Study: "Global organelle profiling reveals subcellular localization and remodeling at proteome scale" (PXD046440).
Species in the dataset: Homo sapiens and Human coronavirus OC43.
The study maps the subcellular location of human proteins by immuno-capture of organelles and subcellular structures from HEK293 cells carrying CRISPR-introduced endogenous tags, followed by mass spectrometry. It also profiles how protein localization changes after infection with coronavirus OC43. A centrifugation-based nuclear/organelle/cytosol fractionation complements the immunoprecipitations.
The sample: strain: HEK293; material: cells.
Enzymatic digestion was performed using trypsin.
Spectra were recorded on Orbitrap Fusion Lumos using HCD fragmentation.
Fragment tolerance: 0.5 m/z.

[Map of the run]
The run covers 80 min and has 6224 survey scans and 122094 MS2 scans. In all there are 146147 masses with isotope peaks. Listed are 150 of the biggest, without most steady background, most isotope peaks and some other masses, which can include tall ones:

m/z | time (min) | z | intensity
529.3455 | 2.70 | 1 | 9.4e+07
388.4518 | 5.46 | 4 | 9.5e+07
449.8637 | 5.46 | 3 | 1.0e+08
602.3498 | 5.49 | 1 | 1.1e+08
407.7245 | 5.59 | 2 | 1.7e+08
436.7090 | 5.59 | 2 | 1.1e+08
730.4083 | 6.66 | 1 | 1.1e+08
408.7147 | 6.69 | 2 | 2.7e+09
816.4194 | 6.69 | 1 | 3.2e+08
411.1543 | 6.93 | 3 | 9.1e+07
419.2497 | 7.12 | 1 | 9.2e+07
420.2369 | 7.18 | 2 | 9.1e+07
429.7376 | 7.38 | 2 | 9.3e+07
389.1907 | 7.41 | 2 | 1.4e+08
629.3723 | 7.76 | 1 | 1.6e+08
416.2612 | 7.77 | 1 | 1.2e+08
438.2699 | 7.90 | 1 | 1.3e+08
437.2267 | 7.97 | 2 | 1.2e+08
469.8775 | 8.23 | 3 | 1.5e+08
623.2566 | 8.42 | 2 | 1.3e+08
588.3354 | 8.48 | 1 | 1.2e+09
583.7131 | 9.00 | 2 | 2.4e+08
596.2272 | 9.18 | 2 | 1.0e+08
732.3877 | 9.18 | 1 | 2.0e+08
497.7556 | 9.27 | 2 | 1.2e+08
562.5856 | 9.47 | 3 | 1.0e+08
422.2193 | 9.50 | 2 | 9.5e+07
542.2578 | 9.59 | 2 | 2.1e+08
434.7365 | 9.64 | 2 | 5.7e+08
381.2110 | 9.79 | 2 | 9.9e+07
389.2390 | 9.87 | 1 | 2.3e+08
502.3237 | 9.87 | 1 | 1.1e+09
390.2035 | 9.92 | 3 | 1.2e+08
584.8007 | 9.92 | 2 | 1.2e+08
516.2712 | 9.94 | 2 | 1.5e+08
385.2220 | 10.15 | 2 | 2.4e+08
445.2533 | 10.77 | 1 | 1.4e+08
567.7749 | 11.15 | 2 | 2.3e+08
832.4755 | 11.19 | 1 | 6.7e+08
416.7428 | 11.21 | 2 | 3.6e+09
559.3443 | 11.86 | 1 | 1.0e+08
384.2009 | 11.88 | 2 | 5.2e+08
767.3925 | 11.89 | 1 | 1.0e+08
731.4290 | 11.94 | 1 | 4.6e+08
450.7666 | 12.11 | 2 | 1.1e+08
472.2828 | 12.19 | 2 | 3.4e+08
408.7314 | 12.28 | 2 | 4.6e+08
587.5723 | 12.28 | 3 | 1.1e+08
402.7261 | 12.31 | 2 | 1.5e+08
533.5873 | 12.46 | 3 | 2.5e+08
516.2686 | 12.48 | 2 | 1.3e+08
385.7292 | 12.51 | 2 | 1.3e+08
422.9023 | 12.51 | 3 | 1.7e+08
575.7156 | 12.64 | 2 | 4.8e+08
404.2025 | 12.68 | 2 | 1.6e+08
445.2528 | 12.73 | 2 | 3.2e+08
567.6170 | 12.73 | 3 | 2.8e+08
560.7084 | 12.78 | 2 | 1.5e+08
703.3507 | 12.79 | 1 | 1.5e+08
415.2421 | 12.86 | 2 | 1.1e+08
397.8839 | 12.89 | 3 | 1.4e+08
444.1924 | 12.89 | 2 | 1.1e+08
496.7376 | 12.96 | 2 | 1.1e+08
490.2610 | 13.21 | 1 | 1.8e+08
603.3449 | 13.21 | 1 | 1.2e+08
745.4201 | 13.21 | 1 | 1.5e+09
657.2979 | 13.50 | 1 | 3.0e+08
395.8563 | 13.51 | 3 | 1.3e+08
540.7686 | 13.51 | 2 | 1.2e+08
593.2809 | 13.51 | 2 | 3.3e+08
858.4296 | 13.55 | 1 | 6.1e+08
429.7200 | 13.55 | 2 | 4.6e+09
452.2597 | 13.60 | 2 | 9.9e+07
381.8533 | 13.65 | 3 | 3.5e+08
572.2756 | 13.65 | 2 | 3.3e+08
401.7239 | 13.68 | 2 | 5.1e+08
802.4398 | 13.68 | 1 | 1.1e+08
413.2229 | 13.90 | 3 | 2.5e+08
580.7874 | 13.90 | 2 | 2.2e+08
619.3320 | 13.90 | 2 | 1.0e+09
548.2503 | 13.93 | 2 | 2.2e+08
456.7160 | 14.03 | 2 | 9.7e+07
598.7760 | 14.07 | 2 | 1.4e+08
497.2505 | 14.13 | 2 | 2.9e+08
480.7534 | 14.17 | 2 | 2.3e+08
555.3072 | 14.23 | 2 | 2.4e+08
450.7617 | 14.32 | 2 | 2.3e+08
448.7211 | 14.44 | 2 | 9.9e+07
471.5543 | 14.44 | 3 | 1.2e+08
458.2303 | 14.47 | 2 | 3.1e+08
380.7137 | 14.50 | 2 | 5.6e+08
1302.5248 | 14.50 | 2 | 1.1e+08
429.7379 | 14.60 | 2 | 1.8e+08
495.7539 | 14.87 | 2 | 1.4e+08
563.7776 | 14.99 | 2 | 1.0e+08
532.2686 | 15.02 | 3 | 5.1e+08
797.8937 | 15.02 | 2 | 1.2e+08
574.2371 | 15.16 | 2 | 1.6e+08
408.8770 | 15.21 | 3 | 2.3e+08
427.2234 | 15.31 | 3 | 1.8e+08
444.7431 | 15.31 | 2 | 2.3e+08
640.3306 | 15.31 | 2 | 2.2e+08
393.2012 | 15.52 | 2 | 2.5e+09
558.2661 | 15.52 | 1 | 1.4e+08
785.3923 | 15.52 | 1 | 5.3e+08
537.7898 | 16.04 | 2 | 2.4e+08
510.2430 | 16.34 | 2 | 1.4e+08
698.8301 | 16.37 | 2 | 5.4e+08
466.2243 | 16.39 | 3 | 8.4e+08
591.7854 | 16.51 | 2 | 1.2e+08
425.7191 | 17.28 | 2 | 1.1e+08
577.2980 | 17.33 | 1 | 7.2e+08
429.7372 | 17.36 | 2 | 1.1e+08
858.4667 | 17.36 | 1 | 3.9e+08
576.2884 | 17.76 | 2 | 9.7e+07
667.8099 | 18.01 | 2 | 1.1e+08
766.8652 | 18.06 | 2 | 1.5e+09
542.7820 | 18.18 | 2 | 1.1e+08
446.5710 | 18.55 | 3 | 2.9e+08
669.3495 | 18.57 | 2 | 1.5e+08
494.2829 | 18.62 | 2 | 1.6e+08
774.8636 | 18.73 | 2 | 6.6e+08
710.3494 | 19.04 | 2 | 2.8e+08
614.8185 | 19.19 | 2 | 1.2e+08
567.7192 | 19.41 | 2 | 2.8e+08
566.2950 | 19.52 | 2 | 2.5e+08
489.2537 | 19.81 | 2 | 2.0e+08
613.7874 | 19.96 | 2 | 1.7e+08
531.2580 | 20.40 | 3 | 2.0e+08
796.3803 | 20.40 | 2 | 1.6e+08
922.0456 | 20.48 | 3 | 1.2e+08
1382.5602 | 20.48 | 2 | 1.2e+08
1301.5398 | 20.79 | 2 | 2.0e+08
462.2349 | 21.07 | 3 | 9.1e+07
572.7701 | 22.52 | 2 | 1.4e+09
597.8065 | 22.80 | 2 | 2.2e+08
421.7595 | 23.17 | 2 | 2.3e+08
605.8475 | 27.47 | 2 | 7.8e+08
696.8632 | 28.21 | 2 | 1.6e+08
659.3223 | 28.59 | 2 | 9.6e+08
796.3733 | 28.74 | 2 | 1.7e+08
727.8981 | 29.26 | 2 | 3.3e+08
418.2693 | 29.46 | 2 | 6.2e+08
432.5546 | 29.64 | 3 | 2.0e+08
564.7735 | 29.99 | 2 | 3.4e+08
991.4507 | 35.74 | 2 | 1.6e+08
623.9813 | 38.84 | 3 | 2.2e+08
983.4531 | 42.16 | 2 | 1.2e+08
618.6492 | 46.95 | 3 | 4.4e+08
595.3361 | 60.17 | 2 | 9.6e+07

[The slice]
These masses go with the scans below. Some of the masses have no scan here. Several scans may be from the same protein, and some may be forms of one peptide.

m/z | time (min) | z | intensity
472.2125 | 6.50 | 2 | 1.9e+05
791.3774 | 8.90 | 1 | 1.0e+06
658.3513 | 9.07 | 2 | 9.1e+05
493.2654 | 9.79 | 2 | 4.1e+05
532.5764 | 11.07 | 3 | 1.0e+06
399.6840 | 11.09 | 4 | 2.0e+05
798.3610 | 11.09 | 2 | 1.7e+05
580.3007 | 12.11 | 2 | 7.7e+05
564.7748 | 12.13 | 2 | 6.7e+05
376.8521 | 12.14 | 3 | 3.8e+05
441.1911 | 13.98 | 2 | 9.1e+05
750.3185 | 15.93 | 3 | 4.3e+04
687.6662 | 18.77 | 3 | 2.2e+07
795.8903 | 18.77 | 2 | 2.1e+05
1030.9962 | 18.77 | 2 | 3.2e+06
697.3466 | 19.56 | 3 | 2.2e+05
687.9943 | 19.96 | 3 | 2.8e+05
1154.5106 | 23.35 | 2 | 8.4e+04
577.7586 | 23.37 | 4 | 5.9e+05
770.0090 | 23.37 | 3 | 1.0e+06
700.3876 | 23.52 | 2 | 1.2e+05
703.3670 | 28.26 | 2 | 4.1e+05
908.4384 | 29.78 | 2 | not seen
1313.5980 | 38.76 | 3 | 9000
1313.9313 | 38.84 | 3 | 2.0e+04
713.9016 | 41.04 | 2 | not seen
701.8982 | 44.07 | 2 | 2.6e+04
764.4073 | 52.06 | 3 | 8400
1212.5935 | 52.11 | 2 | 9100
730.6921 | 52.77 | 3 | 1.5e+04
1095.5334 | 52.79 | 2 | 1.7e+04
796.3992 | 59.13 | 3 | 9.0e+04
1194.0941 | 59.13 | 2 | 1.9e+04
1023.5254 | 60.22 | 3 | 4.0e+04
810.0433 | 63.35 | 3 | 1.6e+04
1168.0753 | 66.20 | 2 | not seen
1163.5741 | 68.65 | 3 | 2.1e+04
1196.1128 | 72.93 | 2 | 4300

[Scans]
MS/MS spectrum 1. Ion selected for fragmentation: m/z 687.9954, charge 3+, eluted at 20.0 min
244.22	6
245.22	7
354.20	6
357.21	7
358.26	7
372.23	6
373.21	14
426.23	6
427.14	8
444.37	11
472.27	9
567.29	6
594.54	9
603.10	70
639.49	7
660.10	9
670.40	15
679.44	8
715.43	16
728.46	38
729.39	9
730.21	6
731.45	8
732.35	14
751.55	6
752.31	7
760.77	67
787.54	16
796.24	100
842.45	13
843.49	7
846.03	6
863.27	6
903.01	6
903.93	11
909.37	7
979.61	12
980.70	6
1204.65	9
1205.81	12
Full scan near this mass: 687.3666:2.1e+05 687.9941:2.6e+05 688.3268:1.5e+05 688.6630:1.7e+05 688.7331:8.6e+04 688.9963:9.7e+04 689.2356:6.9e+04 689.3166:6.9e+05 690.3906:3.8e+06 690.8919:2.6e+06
Putative peptide: GAQDVAGGSN[Deamidated]PGAHNPSANLAR (prob. 0.60); else GAQDVAGGSNPGAHN[Deamidated]PSANLAR (prob. 0.20); else GAQDVAGGSNPGAHNPSAN[Deamidated]LAR (prob. 0.05)
The peaks do not settle the modification site.
Protein: Insulin receptor substrate 4 (IRS4, O14654)
Annotation for the leading candidate: 354.20 b4-H2O | 372.23 b4 | 603.10 y12++ | 715.43 a9 | 728.46 y7 | 729.39 y7 isotope | 732.35 y15++ | 760.77 y16++ | 787.54 y17-H2O++ | 796.24 y17++ | 842.45 y8 | 843.49 y8 isotope | 846.03 y18++ | 979.61 y9 | 980.70 y9 isotope | 1204.65 y12

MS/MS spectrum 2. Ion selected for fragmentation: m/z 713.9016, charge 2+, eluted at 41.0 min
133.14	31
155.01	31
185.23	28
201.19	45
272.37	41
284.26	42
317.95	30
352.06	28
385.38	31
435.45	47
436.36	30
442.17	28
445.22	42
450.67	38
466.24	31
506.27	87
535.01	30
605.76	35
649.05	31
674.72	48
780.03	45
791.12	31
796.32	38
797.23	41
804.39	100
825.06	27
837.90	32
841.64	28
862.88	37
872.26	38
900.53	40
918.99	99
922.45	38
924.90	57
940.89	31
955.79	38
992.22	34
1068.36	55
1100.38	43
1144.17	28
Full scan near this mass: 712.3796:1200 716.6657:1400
Putative peptide: SASLGSQQLLGLPR (prob. 0.99)
Protein: Netrin receptor UNC5B (UNC5B, Q8IZJ1)
Annotation: 442.17 y4 | 506.27 y9++ | 535.01 y10++ | 796.32 y7 | 872.26 b9 | 1068.36 y10

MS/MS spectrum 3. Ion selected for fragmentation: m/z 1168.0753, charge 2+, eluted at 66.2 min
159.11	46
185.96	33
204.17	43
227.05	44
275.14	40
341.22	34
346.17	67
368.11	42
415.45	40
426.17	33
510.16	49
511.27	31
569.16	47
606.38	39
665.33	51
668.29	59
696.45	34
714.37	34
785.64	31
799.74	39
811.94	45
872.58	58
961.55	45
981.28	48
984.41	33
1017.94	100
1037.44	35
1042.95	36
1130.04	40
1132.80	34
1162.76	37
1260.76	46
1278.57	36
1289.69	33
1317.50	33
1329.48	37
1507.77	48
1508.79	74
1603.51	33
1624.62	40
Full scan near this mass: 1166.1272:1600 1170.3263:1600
Putative peptide: EPFPGWIDNFN[Deamidated]GPSGLFIAAGK (prob. 0.80); else EPFPGWIDN[Deamidated]FNGPSGLFIAAGK (prob. 0.05)
The peaks do not settle the modification site.
Protein: Fatty acyl-CoA reductase 1 (FAR1, Q8WVX9)
Annotation for the leading candidate: 159.11 W immonium | 204.17 y2 | 227.05 b2 | 275.14 y3 | 346.17 a3 or y4 | 510.16 b5-H2O | 606.38 y6 | 714.37 b6 | 1132.80 y12 | 1508.79 y15

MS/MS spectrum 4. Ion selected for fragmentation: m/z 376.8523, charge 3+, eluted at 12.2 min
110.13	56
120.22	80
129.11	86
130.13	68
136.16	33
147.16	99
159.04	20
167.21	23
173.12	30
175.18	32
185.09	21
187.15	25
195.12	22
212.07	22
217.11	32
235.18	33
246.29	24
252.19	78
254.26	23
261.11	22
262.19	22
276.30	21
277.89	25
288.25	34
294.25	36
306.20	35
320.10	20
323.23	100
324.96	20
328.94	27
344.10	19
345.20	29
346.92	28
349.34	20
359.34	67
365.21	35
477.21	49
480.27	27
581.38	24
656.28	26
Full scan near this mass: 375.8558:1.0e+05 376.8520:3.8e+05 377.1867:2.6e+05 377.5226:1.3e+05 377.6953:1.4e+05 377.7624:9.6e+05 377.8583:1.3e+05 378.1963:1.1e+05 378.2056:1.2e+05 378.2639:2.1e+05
Putative peptide: NHAPGATDAFK (prob. 0.99)
Protein: DnaJ homolog subfamily B member 14 (DNAJB14, Q8TBM8)
Annotation: 110.13 H immonium | 120.22 F immonium | 129.11 y1-H2O | 147.16 y1 | 235.18 b2-NH3 | 252.19 b2 | 276.30 y2-H2O | 294.25 y2 | 306.20 b3-NH3 | 323.23 b3 | 365.21 y3 | 477.21 b5 | 480.27 y4 | 581.38 y5

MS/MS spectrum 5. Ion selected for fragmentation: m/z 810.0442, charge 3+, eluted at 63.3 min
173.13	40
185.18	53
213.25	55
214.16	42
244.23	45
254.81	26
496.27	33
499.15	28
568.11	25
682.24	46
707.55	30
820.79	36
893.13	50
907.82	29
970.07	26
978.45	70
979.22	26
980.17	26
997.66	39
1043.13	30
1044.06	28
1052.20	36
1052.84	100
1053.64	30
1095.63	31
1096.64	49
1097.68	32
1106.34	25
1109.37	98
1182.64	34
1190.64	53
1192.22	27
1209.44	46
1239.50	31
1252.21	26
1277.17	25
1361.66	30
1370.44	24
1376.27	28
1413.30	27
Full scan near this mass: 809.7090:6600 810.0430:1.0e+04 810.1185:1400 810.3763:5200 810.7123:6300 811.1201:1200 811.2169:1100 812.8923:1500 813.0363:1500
Putative peptide: VLIFDDSFEHEVWQ[Deamidated]DASSFR (prob. 0.70); else VLIFDDSFEHEVWQDASSFR isolated at M+1 (prob. 0.10)
Deamidation and a 13C precursor both add about 1 Da.
Protein: Aspartyl/asparaginyl beta-hydroxylase (ASPH, Q12797)
Annotation for the leading candidate: 185.18 a2 | 213.25 b2 | 496.27 y4 | 499.15 y8++ | 682.24 y6 or y11++ | 707.55 b12-H2O++ | 978.45 y16++ | 997.66 y8 | 1052.20 y17++ | 1096.64 y9 | 1097.68 y9 isotope

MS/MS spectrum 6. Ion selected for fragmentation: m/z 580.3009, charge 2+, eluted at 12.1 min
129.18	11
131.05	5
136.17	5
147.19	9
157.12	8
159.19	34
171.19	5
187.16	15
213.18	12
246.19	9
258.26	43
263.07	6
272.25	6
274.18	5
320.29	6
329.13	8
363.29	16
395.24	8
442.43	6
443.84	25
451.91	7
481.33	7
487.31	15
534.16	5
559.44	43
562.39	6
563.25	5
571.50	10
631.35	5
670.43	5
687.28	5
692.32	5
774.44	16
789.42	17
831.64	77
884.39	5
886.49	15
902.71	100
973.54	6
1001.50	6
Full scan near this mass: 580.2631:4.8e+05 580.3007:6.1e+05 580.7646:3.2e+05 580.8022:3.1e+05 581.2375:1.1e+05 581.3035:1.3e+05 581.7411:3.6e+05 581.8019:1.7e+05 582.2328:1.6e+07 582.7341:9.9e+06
Putative peptide: TGVAGSQPVSEK (prob. 0.99)
Protein: Vesicle transport protein USE1 (USE1, Q9NZ43)
Annotation: 129.18 y1-H2O | 131.05 a2 | 147.19 y1 | 159.19 b2 | 258.26 b3 | 329.13 b4 | 363.29 y3 | 451.91 y9++ | 559.44 y5 | 571.50 parent-H2O++ | 774.44 y7 | 831.64 y8 | 902.71 y9 | 1001.50 y10

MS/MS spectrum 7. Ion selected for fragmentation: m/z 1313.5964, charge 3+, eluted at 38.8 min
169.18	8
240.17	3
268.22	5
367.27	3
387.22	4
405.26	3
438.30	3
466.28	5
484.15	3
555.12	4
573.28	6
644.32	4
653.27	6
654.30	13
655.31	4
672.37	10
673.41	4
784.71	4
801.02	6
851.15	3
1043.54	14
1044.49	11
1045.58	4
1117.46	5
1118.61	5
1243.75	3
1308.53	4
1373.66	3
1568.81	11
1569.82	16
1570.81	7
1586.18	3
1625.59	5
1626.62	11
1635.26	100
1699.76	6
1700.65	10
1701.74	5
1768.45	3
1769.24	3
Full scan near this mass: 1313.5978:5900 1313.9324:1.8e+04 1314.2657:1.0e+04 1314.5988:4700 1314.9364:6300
Putative peptide: STSEPAVPPEEAEPHTEPEEQVPVEAEPQNIEDEAK (prob. 0.60)
Protein: Aspartyl/asparaginyl beta-hydroxylase (ASPH, Q12797), if the peptide is right
Annotation: 387.22 b4-H2O | 405.26 b4 | 484.15 b5-H2O | 644.32 a7 | 654.30 b7-H2O | 655.31 b7-H2O isotope | 672.37 b7 | 673.41 b7 isotope | 1043.54 y9 | 1044.49 y9 isotope | 1243.75 y11 | 1308.53 y23++ | 1568.81 y14 | 1586.18 y28++

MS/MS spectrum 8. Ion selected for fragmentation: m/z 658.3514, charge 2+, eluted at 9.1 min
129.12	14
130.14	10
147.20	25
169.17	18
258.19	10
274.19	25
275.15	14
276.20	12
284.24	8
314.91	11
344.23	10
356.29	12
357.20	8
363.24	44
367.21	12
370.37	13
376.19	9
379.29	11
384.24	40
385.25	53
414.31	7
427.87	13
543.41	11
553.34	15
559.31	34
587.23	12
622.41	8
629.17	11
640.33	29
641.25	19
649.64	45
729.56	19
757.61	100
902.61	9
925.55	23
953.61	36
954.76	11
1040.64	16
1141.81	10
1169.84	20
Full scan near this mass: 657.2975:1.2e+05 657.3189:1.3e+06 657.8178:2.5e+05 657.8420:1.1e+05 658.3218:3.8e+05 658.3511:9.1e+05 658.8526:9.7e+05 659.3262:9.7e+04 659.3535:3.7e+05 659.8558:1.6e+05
Compared with scan 6, the neutral mass is about 156.10 Da heavier. Shared peaks include scan 6's y1, y3, y5 and y9. Moved by the same mass: scan 6's b3 to 414.31 (b4 here).
Putative peptide: RTGVAGSQPVSEK (prob. 0.98)
Protein: Vesicle transport protein USE1 (USE1, Q9NZ43)
Annotation: 129.12 a1 or y1-H2O | 147.20 y1 | 258.19 b2 | 276.20 y2 | 344.23 y6++ | 363.24 y3 | 414.31 b4 | 427.87 b9++ | 559.31 y5 | 649.64 parent-H2O++ | 757.61 b8 | 902.61 y9 | 925.55 a10 | 953.61 b10 | 954.76 b10 isotope | 1040.64 b11

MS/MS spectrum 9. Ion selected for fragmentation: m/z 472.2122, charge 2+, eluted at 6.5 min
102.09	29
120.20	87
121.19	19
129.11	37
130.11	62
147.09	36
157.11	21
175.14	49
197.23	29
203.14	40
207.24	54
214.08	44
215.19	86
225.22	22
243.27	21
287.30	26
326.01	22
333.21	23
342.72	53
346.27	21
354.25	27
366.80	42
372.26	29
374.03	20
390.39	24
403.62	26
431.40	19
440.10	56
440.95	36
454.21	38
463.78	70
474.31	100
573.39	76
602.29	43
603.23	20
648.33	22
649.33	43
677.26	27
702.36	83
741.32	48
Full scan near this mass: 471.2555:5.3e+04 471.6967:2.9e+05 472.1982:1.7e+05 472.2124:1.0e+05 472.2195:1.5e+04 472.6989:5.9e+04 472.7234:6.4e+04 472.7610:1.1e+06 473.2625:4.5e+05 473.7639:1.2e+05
Putative peptide: TTSSSM[Oxidation]WK (prob. 0.99)
Protein: GATA zinc finger domain-containing protein 1 (GATAD1, Q8WUU5)
Annotation: 129.11 y1-H2O | 147.09 y1 | 175.14 a2 | 203.14 b2 | 333.21 y2 | 741.32 y6

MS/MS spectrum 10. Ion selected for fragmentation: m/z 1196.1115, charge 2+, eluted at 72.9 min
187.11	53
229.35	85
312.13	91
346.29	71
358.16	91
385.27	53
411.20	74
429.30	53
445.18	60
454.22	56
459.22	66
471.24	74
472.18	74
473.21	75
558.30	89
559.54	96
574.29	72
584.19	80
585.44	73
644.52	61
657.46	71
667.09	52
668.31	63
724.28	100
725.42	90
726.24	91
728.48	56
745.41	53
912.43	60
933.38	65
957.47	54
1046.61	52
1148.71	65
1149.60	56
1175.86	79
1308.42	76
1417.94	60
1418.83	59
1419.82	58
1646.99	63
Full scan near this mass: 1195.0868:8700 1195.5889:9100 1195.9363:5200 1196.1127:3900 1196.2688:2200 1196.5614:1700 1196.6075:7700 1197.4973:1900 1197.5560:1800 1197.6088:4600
Putative peptide: EDIAMWEVNEAFSLVVLANIK (prob. 0.90)
Protein: Acetyl-CoA acetyltransferase, mitochondrial (ACAT1, P24752)
Annotation: 358.16 b3 | 411.20 b4-H2O | 429.30 b4 | 445.18 y4 | 558.30 y5 | 657.46 y6 | 1417.94 y13 | 1418.83 y13 isotope

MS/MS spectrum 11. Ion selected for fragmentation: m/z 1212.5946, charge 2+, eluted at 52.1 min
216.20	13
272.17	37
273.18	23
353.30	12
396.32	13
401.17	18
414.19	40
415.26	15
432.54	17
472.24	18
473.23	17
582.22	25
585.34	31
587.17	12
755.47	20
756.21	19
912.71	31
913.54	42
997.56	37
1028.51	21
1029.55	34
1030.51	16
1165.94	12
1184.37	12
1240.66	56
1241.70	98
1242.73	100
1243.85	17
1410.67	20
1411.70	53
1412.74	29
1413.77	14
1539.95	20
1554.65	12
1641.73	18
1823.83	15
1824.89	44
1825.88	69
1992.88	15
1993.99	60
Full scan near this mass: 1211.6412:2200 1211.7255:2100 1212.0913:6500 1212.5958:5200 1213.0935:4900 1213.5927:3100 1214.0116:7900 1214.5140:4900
Putative peptide: ESNTPAPSTQ[Deamidated]GLPDSWGIIAEPR (prob. 0.55); else ESNTPAPSTQGLPDSWGIIAEPR isolated at M+1 (prob. 0.35)
Deamidation and a 13C precursor both add about 1 Da.
Protein: Insulin receptor substrate 4 (IRS4, O14654)
Annotation for the leading candidate: 272.17 y2 | 401.17 y3 | 414.19 b4-H2O | 415.26 b4-H2O isotope | 472.24 y4 | 582.22 b6-H2O | 585.34 y5 | 755.47 y7 | 756.21 a8 | 912.71 y17++ | 1028.51 y9 | 1240.66 y11 | 1410.67 y13 | 1539.95 y14 | 1641.73 a16 | 1824.89 y17 | 1992.88 y19

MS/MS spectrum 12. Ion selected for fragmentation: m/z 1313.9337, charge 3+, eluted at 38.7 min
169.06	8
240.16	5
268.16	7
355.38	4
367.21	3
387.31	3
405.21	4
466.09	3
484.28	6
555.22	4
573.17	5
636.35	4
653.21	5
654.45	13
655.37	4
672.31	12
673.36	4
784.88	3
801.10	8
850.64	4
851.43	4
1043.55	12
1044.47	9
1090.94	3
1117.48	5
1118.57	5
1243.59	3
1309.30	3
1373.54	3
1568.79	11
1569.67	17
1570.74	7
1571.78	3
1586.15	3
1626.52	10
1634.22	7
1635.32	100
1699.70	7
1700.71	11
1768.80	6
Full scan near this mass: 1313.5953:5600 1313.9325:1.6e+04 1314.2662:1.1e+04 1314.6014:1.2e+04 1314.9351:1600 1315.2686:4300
Putative peptide: STSEPAVPPEEAEPHTEPEEQVPVEAEPQNIEDEAK isolated at M+1 (prob. 0.55)
Protein: Aspartyl/asparaginyl beta-hydroxylase (ASPH, Q12797), if the peptide is right
Annotation: 387.31 b4-H2O | 405.21 b4 | 484.28 b5-H2O | 555.22 b6-H2O | 654.45 b7-H2O | 655.37 b7-H2O isotope | 672.31 b7 | 673.36 b7 isotope | 784.88 y14++ | 1043.55 y9 | 1044.47 y9 isotope | 1243.59 y11 | 1568.79 y14 | 1586.15 y28++ | 1634.22 y29++

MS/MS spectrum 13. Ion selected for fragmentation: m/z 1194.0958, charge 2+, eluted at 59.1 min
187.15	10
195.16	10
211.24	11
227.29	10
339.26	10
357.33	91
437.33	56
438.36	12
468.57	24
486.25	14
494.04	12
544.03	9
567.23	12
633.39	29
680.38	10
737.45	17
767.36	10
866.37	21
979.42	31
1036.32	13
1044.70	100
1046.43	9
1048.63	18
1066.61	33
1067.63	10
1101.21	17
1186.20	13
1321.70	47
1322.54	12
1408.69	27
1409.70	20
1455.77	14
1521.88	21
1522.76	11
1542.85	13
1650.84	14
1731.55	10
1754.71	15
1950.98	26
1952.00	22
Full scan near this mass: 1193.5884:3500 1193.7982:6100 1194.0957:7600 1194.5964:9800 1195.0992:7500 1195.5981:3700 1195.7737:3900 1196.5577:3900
Putative peptide: WLHGNEELSPESYLVFEPLK (prob. 0.99)
Annotation: 339.26 y3-H2O | 357.33 y3 | 437.33 b3 | 438.36 b3 isotope | 486.25 y4 | 494.04 b4 | 633.39 y5 | 737.45 b6 | 866.37 b7 | 979.42 b8 | 1044.70 y18++ | 1048.63 b9-H2O | 1066.61 b9 | 1067.63 b9 isotope | 1101.21 y19++ | 1321.70 y11 | 1322.54 y11 isotope | 1408.69 y12 | 1409.70 y12 isotope | 1521.88 y13 | 1522.76 y13 isotope | 1542.85 b13 | 1650.84 y14 | 1754.71 b15 | 1950.98 y17 | 1952.00 y17 isotope

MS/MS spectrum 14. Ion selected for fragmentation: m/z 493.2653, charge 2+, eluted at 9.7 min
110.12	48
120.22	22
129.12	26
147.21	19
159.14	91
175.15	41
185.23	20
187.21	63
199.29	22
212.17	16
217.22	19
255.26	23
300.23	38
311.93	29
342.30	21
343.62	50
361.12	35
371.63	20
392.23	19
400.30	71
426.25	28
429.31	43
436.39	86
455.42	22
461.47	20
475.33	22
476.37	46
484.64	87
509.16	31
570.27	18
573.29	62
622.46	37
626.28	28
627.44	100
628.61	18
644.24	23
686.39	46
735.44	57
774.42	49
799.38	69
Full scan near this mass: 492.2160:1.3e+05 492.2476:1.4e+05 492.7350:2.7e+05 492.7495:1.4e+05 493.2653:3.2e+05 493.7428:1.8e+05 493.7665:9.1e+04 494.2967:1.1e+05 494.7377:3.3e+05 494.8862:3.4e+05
Putative peptide: SVIIM[Oxidation]NHR (prob. 0.99)
Protein: Lysocardiolipin acyltransferase 1 (LCLAT1, Q6UWP7)
Annotation: 110.12 H immonium | 159.14 a2 | 175.15 y1 | 187.21 b2 | 300.23 b3 | 343.62 y5++ | 400.30 y6++ | 426.25 y3 | 484.64 parent-H2O++ | 573.29 y4 | 686.39 y5 | 799.38 y6

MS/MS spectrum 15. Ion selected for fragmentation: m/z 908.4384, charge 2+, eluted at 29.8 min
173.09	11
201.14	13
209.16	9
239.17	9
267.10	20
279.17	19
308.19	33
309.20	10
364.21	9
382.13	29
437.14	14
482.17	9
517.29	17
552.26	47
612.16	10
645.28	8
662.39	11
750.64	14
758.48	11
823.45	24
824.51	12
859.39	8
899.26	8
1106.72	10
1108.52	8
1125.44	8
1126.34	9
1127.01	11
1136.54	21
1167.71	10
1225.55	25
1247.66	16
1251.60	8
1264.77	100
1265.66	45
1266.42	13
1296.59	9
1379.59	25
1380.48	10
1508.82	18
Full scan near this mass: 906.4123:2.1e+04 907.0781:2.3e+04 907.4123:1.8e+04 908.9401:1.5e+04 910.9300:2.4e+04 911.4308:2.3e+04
Putative peptide: VAHEDPMYDIIRDNK (prob. 0.99)
Protein: Retinitis pigmentosa 9 protein (RP9, Q8TA86)
Annotation: 308.19 b3 | 437.14 b4 | 552.26 b5 | 645.28 y5 | 758.48 y6 | 823.45 y13++ | 859.39 y14++ | 899.26 parent-H2O++ | 1167.71 y9 | 1247.66 y10-NH3 | 1264.77 y10 | 1265.66 y10 isotope | 1379.59 y11 | 1380.48 y11 isotope | 1508.82 y12

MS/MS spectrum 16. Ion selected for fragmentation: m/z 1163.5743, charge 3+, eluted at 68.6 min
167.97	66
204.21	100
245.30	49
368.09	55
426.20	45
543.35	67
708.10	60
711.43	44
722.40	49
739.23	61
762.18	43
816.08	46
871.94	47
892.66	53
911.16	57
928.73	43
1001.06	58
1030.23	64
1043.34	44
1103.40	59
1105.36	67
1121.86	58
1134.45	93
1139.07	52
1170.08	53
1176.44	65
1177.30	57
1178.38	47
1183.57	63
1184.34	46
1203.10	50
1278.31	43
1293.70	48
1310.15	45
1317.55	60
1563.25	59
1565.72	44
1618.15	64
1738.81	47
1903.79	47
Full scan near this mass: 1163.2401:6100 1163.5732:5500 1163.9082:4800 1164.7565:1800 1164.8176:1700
Putative peptide: not identified

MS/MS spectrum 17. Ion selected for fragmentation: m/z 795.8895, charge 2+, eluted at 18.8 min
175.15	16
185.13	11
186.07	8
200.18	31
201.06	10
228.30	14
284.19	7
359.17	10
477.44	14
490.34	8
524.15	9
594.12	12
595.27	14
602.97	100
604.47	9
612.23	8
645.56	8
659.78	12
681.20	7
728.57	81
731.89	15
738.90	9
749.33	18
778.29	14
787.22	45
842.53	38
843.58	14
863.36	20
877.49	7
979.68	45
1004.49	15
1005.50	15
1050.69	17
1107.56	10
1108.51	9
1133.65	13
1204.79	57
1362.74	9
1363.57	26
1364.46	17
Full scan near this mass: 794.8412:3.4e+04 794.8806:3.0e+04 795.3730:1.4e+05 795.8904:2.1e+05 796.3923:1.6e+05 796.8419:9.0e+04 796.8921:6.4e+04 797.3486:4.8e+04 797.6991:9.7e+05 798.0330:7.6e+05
Putative peptide: AGGSNPGAHNPSANLAR (prob. 0.99)
Protein: Insulin receptor substrate 4 (IRS4, O14654)
Annotation: 175.15 y1 | 228.30 y2-H2O | 359.17 y3 or a5 | 490.34 y9++ | 524.15 b7-NH3 or b12++ | 594.12 y12-H2O++ or b8-H2O | 595.27 b8-NH3 | 602.97 y12++ | 612.23 b8 | 728.57 y7 | 731.89 y15++ | 749.33 b9 | 787.22 parent-H2O++ | 842.53 y8 | 843.58 y8 isotope | 863.36 b10 | 979.68 y9 | 1050.69 y10 | 1107.56 y11 | 1204.79 y12

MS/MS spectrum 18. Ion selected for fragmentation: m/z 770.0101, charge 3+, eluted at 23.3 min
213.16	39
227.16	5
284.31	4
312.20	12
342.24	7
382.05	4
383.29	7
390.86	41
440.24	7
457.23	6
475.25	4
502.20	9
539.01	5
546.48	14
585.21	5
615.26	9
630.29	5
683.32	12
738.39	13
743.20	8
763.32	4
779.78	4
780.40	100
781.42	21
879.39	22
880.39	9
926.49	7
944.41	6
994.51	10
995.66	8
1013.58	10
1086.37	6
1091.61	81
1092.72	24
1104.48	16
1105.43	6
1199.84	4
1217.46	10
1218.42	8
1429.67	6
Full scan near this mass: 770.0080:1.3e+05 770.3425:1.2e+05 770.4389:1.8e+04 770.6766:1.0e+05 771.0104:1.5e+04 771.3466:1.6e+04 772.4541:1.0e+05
Putative peptide: EDETKPEDC[Carbamidomethyl]IPDVPGNEHAR (prob. 0.90)
Protein: Retinitis pigmentosa 9 protein (RP9, Q8TA86)
Annotation: 227.16 b2-H2O | 342.24 y6++ | 383.29 y3 | 390.86 y7++ | 440.24 y8++ | 457.23 b4-H2O | 475.25 b4 | 546.48 y10++ | 585.21 b5-H2O | 683.32 y6 | 763.32 y7-NH3 | 780.40 y7 | 781.42 y7 isotope | 879.39 y8 | 880.39 y8 isotope | 926.49 b8-H2O | 944.41 b8 | 994.51 y9 | 995.66 y9 isotope | 1086.37 b9-H2O | 1091.61 y10 | 1092.72 y10 isotope | 1104.48 b9 | 1105.43 b9 isotope | 1217.46 b10 | 1218.42 b10 isotope | 1429.67 b12

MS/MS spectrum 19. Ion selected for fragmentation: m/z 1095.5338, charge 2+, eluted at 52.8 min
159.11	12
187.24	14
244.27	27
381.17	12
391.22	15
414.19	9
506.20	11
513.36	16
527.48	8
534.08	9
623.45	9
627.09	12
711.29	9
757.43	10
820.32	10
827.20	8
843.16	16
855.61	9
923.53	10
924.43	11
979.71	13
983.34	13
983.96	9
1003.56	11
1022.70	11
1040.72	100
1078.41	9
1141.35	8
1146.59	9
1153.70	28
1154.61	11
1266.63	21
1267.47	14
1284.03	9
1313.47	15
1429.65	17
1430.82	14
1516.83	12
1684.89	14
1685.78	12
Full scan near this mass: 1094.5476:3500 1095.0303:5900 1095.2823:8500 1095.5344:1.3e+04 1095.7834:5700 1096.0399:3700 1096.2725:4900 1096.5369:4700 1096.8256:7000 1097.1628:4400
Putative peptide: DQFDPASYIIGPEEDLPRK (prob. 0.99)
Protein: GATA zinc finger domain-containing protein 1 (GATAD1, Q8WUU5)
Annotation: 244.27 b2 | 391.22 b3 | 506.20 b4 | 513.36 y4 | 757.43 y6 | 843.16 y15++ | 924.43 b8 | 1022.70 b18++ | 1040.72 y9 | 1153.70 y10 | 1154.61 y10 isotope | 1266.63 y11 | 1267.47 y11 isotope | 1429.65 y12 | 1430.82 y12 isotope | 1516.83 y13 | 1684.89 y15 | 1685.78 y15 isotope

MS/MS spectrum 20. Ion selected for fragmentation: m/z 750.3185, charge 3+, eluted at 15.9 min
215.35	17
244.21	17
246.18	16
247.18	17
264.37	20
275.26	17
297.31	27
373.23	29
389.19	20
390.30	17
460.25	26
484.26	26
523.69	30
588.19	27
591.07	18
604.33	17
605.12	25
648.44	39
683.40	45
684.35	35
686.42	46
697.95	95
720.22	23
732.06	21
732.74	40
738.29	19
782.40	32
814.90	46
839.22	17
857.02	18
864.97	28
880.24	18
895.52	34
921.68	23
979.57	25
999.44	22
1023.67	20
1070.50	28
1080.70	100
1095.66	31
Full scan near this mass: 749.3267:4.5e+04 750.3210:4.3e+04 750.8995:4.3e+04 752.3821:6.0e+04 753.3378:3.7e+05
Putative peptide: QYDLTGN[Deamidated]EEQAC[Carbamidomethyl]NHQNNGR (prob. 0.65); else QYDLTGNEEQAC[Carbamidomethyl]NHQNNGR isolated at M+1 (prob. 0.15); else QYDLTGNEEQ[Deamidated]AC[Carbamidomethyl]NHQNNGR (prob. 0.05)
Deamidation and a 13C precursor both add about 1 Da.
Protein: DnaJ homolog subfamily B member 14 (DNAJB14, Q8TBM8)
Annotation for the leading candidate: 389.19 b3-H2O | 460.25 y4 | 588.19 y5 | 604.33 b5-NH3 | 814.90 y14++ | 839.22 y7 | 895.52 b15++ | 979.57 y17++ | 999.44 y8 | 1070.50 y9

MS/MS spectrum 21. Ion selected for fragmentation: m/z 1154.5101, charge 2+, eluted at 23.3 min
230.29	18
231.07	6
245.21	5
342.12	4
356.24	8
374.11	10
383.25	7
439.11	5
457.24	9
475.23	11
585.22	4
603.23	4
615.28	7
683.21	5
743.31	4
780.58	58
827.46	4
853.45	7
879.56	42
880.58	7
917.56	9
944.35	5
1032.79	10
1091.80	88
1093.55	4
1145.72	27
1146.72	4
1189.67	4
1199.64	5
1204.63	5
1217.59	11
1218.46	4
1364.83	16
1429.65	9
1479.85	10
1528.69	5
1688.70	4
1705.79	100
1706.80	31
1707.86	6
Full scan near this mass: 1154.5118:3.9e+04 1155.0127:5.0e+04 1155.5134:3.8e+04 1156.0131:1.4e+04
Same neutral mass as scan 18, in a different charge state and at about the same time. Shared peaks include that scan's b4, b8, b10, b12, y3, y7, y8 and y10.
Putative peptide: EDETKPEDC[Carbamidomethyl]IPDVPGNEHAR (prob. 0.99)
Protein: Retinitis pigmentosa 9 protein (RP9, Q8TA86)
Annotation: 245.21 b2 | 356.24 b3-H2O | 374.11 b3 | 383.25 y3 | 457.24 b4-H2O | 475.23 b4 | 585.22 b5-H2O | 603.23 b5 | 780.58 y7 | 853.45 y15++ | 879.56 y8 | 880.58 y8 isotope | 917.56 y16++ | 944.35 b8 | 1032.79 y18++ | 1091.80 y10 | 1145.72 parent-H2O++ | 1189.67 a10 | 1199.64 b10-H2O | 1204.63 y11 | 1217.59 b10 | 1218.46 b10 isotope | 1364.83 y12 | 1429.65 b12 | 1479.85 y13 | 1528.69 b13 | 1688.70 y15-NH3 | 1705.79 y15 | 1706.80 y15 isotope

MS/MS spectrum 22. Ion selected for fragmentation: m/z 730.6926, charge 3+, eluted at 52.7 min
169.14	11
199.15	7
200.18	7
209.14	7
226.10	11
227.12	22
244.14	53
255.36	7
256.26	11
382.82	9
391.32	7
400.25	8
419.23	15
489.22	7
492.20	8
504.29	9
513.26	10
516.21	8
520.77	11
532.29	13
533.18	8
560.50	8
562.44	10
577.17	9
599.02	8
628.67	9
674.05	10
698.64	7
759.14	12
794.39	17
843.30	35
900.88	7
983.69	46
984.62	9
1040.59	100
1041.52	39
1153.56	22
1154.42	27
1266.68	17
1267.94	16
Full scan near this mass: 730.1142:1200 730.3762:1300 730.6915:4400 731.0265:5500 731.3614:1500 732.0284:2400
Same neutral mass as scan 19, at another charge and at about the same time. Recurring here: scan 19's b2, b3, y4, y9, y10, y11 and y15++.
Putative peptide: DQFDPASYIIGPEEDLPRK (prob. 0.99)
Protein: GATA zinc finger domain-containing protein 1 (GATAD1, Q8WUU5)
Annotation: 226.10 b2-H2O | 227.12 b2-NH3 | 244.14 b2 | 391.32 b3 | 400.25 y3 | 489.22 b4-NH3 | 492.20 y8++ | 513.26 y4 | 520.77 y9++ | 562.44 y15+++ | 577.17 y10++ | 674.05 b6 | 759.14 y13++ | 794.39 y14++ | 843.30 y15++ | 900.88 y16++ | 983.69 y8 | 984.62 y8 isotope | 1040.59 y9 | 1041.52 y9 isotope | 1153.56 y10 | 1266.68 y11

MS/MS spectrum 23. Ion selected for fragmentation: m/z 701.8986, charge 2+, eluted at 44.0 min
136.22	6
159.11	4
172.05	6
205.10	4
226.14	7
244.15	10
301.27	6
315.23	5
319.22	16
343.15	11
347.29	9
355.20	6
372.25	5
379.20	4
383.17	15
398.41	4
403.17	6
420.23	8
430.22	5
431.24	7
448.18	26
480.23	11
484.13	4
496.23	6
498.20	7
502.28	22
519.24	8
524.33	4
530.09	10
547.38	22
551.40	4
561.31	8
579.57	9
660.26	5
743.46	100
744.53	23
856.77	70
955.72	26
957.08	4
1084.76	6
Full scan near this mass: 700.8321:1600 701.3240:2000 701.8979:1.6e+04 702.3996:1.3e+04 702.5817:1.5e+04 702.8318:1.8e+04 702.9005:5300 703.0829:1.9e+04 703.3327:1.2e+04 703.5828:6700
Putative peptide: FGNEVIPVTVTVK (prob. 0.99)
Protein: Acetyl-CoA acetyltransferase, mitochondrial (ACAT1, P24752)
Annotation: 205.10 b2 | 301.27 b3-H2O | 319.22 b3 | 347.29 y3 | 372.25 y7++ | 420.23 a4 | 430.22 b4-H2O | 431.24 b4-NH3 | 448.18 b4 | 519.24 a5 | 547.38 y5 or b5 | 743.46 y7 | 744.53 y7 isotope | 856.77 y8 | 955.72 y9 | 1084.76 y10

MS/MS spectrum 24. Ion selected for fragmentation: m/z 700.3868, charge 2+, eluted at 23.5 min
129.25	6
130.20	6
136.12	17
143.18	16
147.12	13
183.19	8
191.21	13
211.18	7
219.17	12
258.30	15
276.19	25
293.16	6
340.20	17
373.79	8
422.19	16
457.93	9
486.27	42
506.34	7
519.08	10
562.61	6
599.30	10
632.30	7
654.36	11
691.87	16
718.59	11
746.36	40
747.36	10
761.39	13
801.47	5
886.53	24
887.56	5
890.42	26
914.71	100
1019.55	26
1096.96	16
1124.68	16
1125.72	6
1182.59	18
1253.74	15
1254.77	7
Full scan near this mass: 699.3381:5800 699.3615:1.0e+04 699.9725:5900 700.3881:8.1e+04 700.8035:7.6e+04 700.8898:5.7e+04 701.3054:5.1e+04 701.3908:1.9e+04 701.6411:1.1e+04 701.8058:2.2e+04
Putative peptide: QEEVLARAVQEK (prob. 0.80)
Protein: Centrosome-associated protein CEP250 (CEP250, Q9BV73), if the peptide is right
Annotation: 129.25 y1-H2O | 130.20 y1-NH3 | 147.12 y1 | 258.30 b2 | 276.19 y2 | 457.93 y8++ | 486.27 b4 | 599.30 b5 | 801.47 y7 | 914.71 y8 | 1124.68 b10 | 1253.74 b11

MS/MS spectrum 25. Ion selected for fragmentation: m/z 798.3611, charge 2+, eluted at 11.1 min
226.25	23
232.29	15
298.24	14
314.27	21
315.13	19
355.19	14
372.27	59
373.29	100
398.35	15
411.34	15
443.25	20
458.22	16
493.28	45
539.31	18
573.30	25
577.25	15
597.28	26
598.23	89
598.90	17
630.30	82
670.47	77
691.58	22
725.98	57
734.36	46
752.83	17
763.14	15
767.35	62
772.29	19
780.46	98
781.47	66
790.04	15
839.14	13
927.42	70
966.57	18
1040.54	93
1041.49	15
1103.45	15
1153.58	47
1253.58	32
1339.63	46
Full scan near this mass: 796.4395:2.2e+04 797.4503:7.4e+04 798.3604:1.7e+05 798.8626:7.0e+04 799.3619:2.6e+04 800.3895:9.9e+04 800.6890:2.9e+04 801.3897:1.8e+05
Putative peptide: GAQGEILC[Carbamidomethyl]HHC[Carbamidomethyl]TGR (prob. 0.99)
Protein: GATA zinc finger domain-containing protein 1 (GATAD1, Q8WUU5)
Annotation: 232.29 y2 | 314.27 b4 | 443.25 b5 | 493.28 y4 | 539.31 b6-NH3 | 577.25 y9++ | 630.30 y5 | 670.47 y11++ | 734.36 y12++ | 767.35 y6 | 927.42 y7 | 966.57 b9 | 1040.54 y8 | 1041.49 y8 isotope | 1103.45 b10 | 1153.58 y9 | 1339.63 y11

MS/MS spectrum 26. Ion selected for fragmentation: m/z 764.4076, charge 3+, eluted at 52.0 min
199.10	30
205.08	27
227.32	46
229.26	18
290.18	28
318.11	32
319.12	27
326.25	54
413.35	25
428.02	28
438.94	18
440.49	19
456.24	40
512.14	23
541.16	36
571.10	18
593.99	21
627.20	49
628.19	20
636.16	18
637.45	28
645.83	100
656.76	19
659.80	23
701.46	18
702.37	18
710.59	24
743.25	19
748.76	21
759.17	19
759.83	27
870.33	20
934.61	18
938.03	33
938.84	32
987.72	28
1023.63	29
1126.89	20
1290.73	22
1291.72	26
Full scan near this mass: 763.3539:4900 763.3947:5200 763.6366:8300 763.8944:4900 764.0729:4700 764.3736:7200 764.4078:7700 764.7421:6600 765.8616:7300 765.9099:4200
Putative peptide: no reliable match

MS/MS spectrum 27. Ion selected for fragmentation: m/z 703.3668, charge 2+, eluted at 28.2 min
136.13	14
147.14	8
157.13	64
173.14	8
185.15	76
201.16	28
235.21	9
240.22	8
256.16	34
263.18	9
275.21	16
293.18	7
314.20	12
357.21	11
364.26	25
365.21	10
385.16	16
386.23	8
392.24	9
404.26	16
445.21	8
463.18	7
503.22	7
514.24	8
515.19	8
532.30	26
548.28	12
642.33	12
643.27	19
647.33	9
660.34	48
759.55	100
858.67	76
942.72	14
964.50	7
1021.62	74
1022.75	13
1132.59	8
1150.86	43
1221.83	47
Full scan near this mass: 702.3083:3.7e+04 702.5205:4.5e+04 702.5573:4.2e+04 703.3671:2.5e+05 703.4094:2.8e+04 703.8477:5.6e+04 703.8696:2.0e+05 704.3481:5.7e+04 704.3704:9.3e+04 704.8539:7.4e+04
Putative peptide: ALAEYVVQQEGAK (prob. 0.99)
Protein: Fatty acyl-CoA reductase 1 (FAR1, Q8WVX9)
Annotation: 136.13 Y immonium | 147.14 y1 | 157.13 a2 | 185.15 b2 | 201.16 y2-NH3 | 256.16 b3 | 275.21 y3 | 357.21 a4 | 385.16 b4 | 404.26 y4 | 514.24 y5-H2O | 515.19 y5-NH3 | 532.30 y5 | 548.28 b5 | 642.33 y6-H2O | 643.27 y6-NH3 | 647.33 b6 | 660.34 y6 | 759.55 y7 | 858.67 y8 | 1021.62 y9 | 1022.75 y9 isotope | 1132.59 y10-H2O | 1221.83 y11

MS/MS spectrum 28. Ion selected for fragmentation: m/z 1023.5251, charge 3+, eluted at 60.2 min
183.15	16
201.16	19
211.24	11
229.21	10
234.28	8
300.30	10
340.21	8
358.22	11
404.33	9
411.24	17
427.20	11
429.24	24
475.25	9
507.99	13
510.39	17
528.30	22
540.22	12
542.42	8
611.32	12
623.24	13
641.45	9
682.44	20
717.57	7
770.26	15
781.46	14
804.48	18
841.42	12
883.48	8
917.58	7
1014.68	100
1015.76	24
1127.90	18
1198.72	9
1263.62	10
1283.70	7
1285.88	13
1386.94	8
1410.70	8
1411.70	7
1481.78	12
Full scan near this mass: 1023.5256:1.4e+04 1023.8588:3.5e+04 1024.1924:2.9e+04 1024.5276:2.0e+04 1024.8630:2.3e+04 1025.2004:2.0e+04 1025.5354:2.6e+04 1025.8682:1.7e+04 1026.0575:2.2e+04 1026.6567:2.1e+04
Putative peptide: EVEAVIPDHC[Carbamidomethyl]IFASNTSALPISEIAAVSK (prob. 0.99)
Protein: Trifunctional enzyme subunit alpha, mitochondrial (HADHA, P40939)
Annotation: 201.16 a2 | 211.24 b2-H2O | 229.21 b2 | 234.28 y2 | 340.21 b3-H2O | 358.22 b3 | 404.33 y4 | 411.24 b4-H2O | 429.24 b4 | 475.25 y5 | 507.99 y10++ | 510.39 b5-H2O | 528.30 b5 | 641.45 b6 | 717.57 y7 | 804.48 y8 | 883.48 b16-H2O++ | 917.58 y9 | 1014.68 y10 | 1015.76 y10 isotope | 1127.90 y11 | 1198.72 y12 | 1263.62 b11 | 1285.88 y13 | 1386.94 y14 | 1410.70 b12 | 1411.70 b12 isotope | 1481.78 b13

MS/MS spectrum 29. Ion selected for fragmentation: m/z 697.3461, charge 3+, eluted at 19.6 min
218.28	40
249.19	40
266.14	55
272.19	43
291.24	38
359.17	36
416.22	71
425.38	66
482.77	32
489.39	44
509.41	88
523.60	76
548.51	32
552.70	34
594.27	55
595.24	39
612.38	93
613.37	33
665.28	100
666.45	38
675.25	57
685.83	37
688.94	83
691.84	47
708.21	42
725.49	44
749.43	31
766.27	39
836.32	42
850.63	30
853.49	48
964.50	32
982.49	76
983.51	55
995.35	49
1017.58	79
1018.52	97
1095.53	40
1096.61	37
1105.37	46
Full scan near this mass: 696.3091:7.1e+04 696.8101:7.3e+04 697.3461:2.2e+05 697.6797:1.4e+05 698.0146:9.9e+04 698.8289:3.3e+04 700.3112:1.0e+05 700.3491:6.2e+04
Putative peptide: HQQEAATTQLEQLHQEAK (prob. 0.99)
Protein: Centrosome-associated protein CEP250 (CEP250, Q9BV73)
Annotation: 218.28 y2 | 266.14 b2 | 523.60 y14+++ | 548.51 y9++ | 594.27 b5 | 612.38 y5 or y10++ | 665.28 b6 | 666.45 b6 isotope | 725.49 y6 | 766.27 b7 | 853.49 y7 | 982.49 y8 | 983.51 y8 isotope | 1095.53 y9

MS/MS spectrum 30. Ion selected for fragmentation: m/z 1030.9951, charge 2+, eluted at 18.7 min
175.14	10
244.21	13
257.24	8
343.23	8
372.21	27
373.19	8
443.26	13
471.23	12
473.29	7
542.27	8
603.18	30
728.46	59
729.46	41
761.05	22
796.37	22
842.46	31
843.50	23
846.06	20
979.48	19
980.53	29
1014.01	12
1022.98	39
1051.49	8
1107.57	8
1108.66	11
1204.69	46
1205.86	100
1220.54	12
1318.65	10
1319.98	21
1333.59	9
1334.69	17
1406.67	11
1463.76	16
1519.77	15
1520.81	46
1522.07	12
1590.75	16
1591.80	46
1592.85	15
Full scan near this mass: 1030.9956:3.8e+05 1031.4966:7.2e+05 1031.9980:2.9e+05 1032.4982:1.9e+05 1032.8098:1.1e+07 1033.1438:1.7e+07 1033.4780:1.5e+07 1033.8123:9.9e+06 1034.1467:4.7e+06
Compared with scan 17, the neutral mass is about 470.21 Da heavier. The two peak together, so the shorter may have broken off the longer in the ion source. Shared peaks include scan 17's y1, y7, y8, y9, y11, y12 and y12++. Shifted by that mass: that scan's b10 to 1333.59 (b15 here).
Putative peptide: GAQDVAGGSNPGAHNPSANLAR (prob. 0.99)
Protein: Insulin receptor substrate 4 (IRS4, O14654)
Annotation: 175.14 y1 | 257.24 b3 | 372.21 b4 | 373.19 b4 isotope | 443.26 a5 | 471.23 b5 | 473.29 y4 | 542.27 b6 | 603.18 y12++ | 728.46 y7 | 796.37 y17++ | 842.46 y8 | 979.48 y9 | 1022.98 parent-NH3++ | 1107.57 y11 | 1204.69 y12 | 1318.65 y13 | 1333.59 b15 | 1519.77 y16 | 1590.75 y17

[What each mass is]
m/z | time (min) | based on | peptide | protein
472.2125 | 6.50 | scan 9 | TTSSSM[Oxidation]WK | GATAD1
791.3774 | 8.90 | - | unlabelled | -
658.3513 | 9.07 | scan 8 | RTGVAGSQPVSEK | USE1
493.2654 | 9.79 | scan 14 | SVIIM[Oxidation]NHR | LCLAT1
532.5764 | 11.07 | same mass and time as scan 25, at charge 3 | GAQGEILC[Carbamidomethyl]HHC[Carbamidomethyl]TGR | GATAD1
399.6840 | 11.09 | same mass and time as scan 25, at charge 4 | GAQGEILC[Carbamidomethyl]HHC[Carbamidomethyl]TGR | GATAD1
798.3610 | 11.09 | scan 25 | GAQGEILC[Carbamidomethyl]HHC[Carbamidomethyl]TGR | GATAD1
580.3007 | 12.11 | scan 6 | TGVAGSQPVSEK | USE1
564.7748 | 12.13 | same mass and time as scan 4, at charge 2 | NHAPGATDAFK | DNAJB14
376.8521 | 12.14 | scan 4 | NHAPGATDAFK | DNAJB14
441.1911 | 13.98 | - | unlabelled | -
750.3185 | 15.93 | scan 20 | QYDLTGN[Deamidated]EEQAC[Carbamidomethyl]NHQNNGR (uncertain) | DNAJB14
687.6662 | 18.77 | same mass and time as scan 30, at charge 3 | GAQDVAGGSNPGAHNPSANLAR | IRS4
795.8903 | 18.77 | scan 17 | AGGSNPGAHNPSANLAR | IRS4
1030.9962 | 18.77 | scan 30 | GAQDVAGGSNPGAHNPSANLAR | IRS4
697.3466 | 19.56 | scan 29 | HQQEAATTQLEQLHQEAK | CEP250
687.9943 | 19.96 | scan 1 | GAQDVAGGSN[Deamidated]PGAHNPSANLAR (site uncertain) | IRS4
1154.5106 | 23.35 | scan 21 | EDETKPEDC[Carbamidomethyl]IPDVPGNEHAR | RP9
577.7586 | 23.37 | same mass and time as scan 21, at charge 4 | EDETKPEDC[Carbamidomethyl]IPDVPGNEHAR | RP9
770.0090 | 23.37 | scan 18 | EDETKPEDC[Carbamidomethyl]IPDVPGNEHAR | RP9
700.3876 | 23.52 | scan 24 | QEEVLARAVQEK (uncertain) | CEP250, if the peptide is right
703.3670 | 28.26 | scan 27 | ALAEYVVQQEGAK | FAR1
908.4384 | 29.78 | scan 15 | VAHEDPMYDIIRDNK | RP9
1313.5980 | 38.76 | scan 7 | STSEPAVPPEEAEPHTEPEEQVPVEAEPQNIEDEAK (uncertain) | ASPH, if the peptide is right
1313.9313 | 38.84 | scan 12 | STSEPAVPPEEAEPHTEPEEQVPVEAEPQNIEDEAK isolated at M+1 (uncertain) | ASPH, if the peptide is right
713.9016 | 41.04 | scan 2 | SASLGSQQLLGLPR | UNC5B
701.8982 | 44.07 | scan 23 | FGNEVIPVTVTVK | ACAT1
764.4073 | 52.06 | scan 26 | unlabelled | -
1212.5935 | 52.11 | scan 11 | ESNTPAPSTQ[Deamidated]GLPDSWGIIAEPR (uncertain) | IRS4
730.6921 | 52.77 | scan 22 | DQFDPASYIIGPEEDLPRK | GATAD1
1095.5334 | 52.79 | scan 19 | DQFDPASYIIGPEEDLPRK | GATAD1
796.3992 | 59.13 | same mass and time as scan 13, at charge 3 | WLHGNEELSPESYLVFEPLK | -
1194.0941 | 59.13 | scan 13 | WLHGNEELSPESYLVFEPLK | -
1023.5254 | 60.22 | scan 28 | EVEAVIPDHC[Carbamidomethyl]IFASNTSALPISEIAAVSK | HADHA
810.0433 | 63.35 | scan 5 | VLIFDDSFEHEVWQ[Deamidated]DASSFR (uncertain) | ASPH
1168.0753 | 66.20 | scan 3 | EPFPGWIDNFN[Deamidated]GPSGLFIAAGK (site uncertain) | FAR1
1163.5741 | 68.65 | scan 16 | unlabelled | -
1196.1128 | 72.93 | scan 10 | EDIAMWEVNEAFSLVVLANIK | ACAT1

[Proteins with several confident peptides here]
- Scans 1, 11, 17 and 30: 3 peptides of Insulin receptor substrate 4 (IRS4, O14654). These scans cover residues 930-952 and 1177-1198 of its 1257 residues.
- Scans 3 and 27: 2 peptides of Fatty acyl-CoA reductase 1 (FAR1, Q8WVX9). These scans cover residues 209-221 and 238-259 of its 515 residues.
- Scans 4 and 20: 2 peptides of DnaJ homolog subfamily B member 14 (DNAJB14, Q8TBM8). These scans cover residues 140-150 and 167-185 of its 379 residues.
- Scans 6 and 8: 2 peptides of Vesicle transport protein USE1 (USE1, Q9NZ43). These scans cover residues 140-152 of its 259 residues.
- Scans 9, 19, 22 and 25: 3 peptides of GATA zinc finger domain-containing protein 1 (GATAD1, Q8WUU5). These scans cover residues 14-21, 23-36 and 197-215 of its 269 residues.
- Scans 10 and 23: 2 peptides of Acetyl-CoA acetyltransferase, mitochondrial (ACAT1, P24752). These scans cover residues 231-243 and 345-365 of its 427 residues.
- Scans 15, 18 and 21: 2 peptides of Retinitis pigmentosa 9 protein (RP9, Q8TA86). These scans cover residues 62-81 and 135-149 of its 221 residues.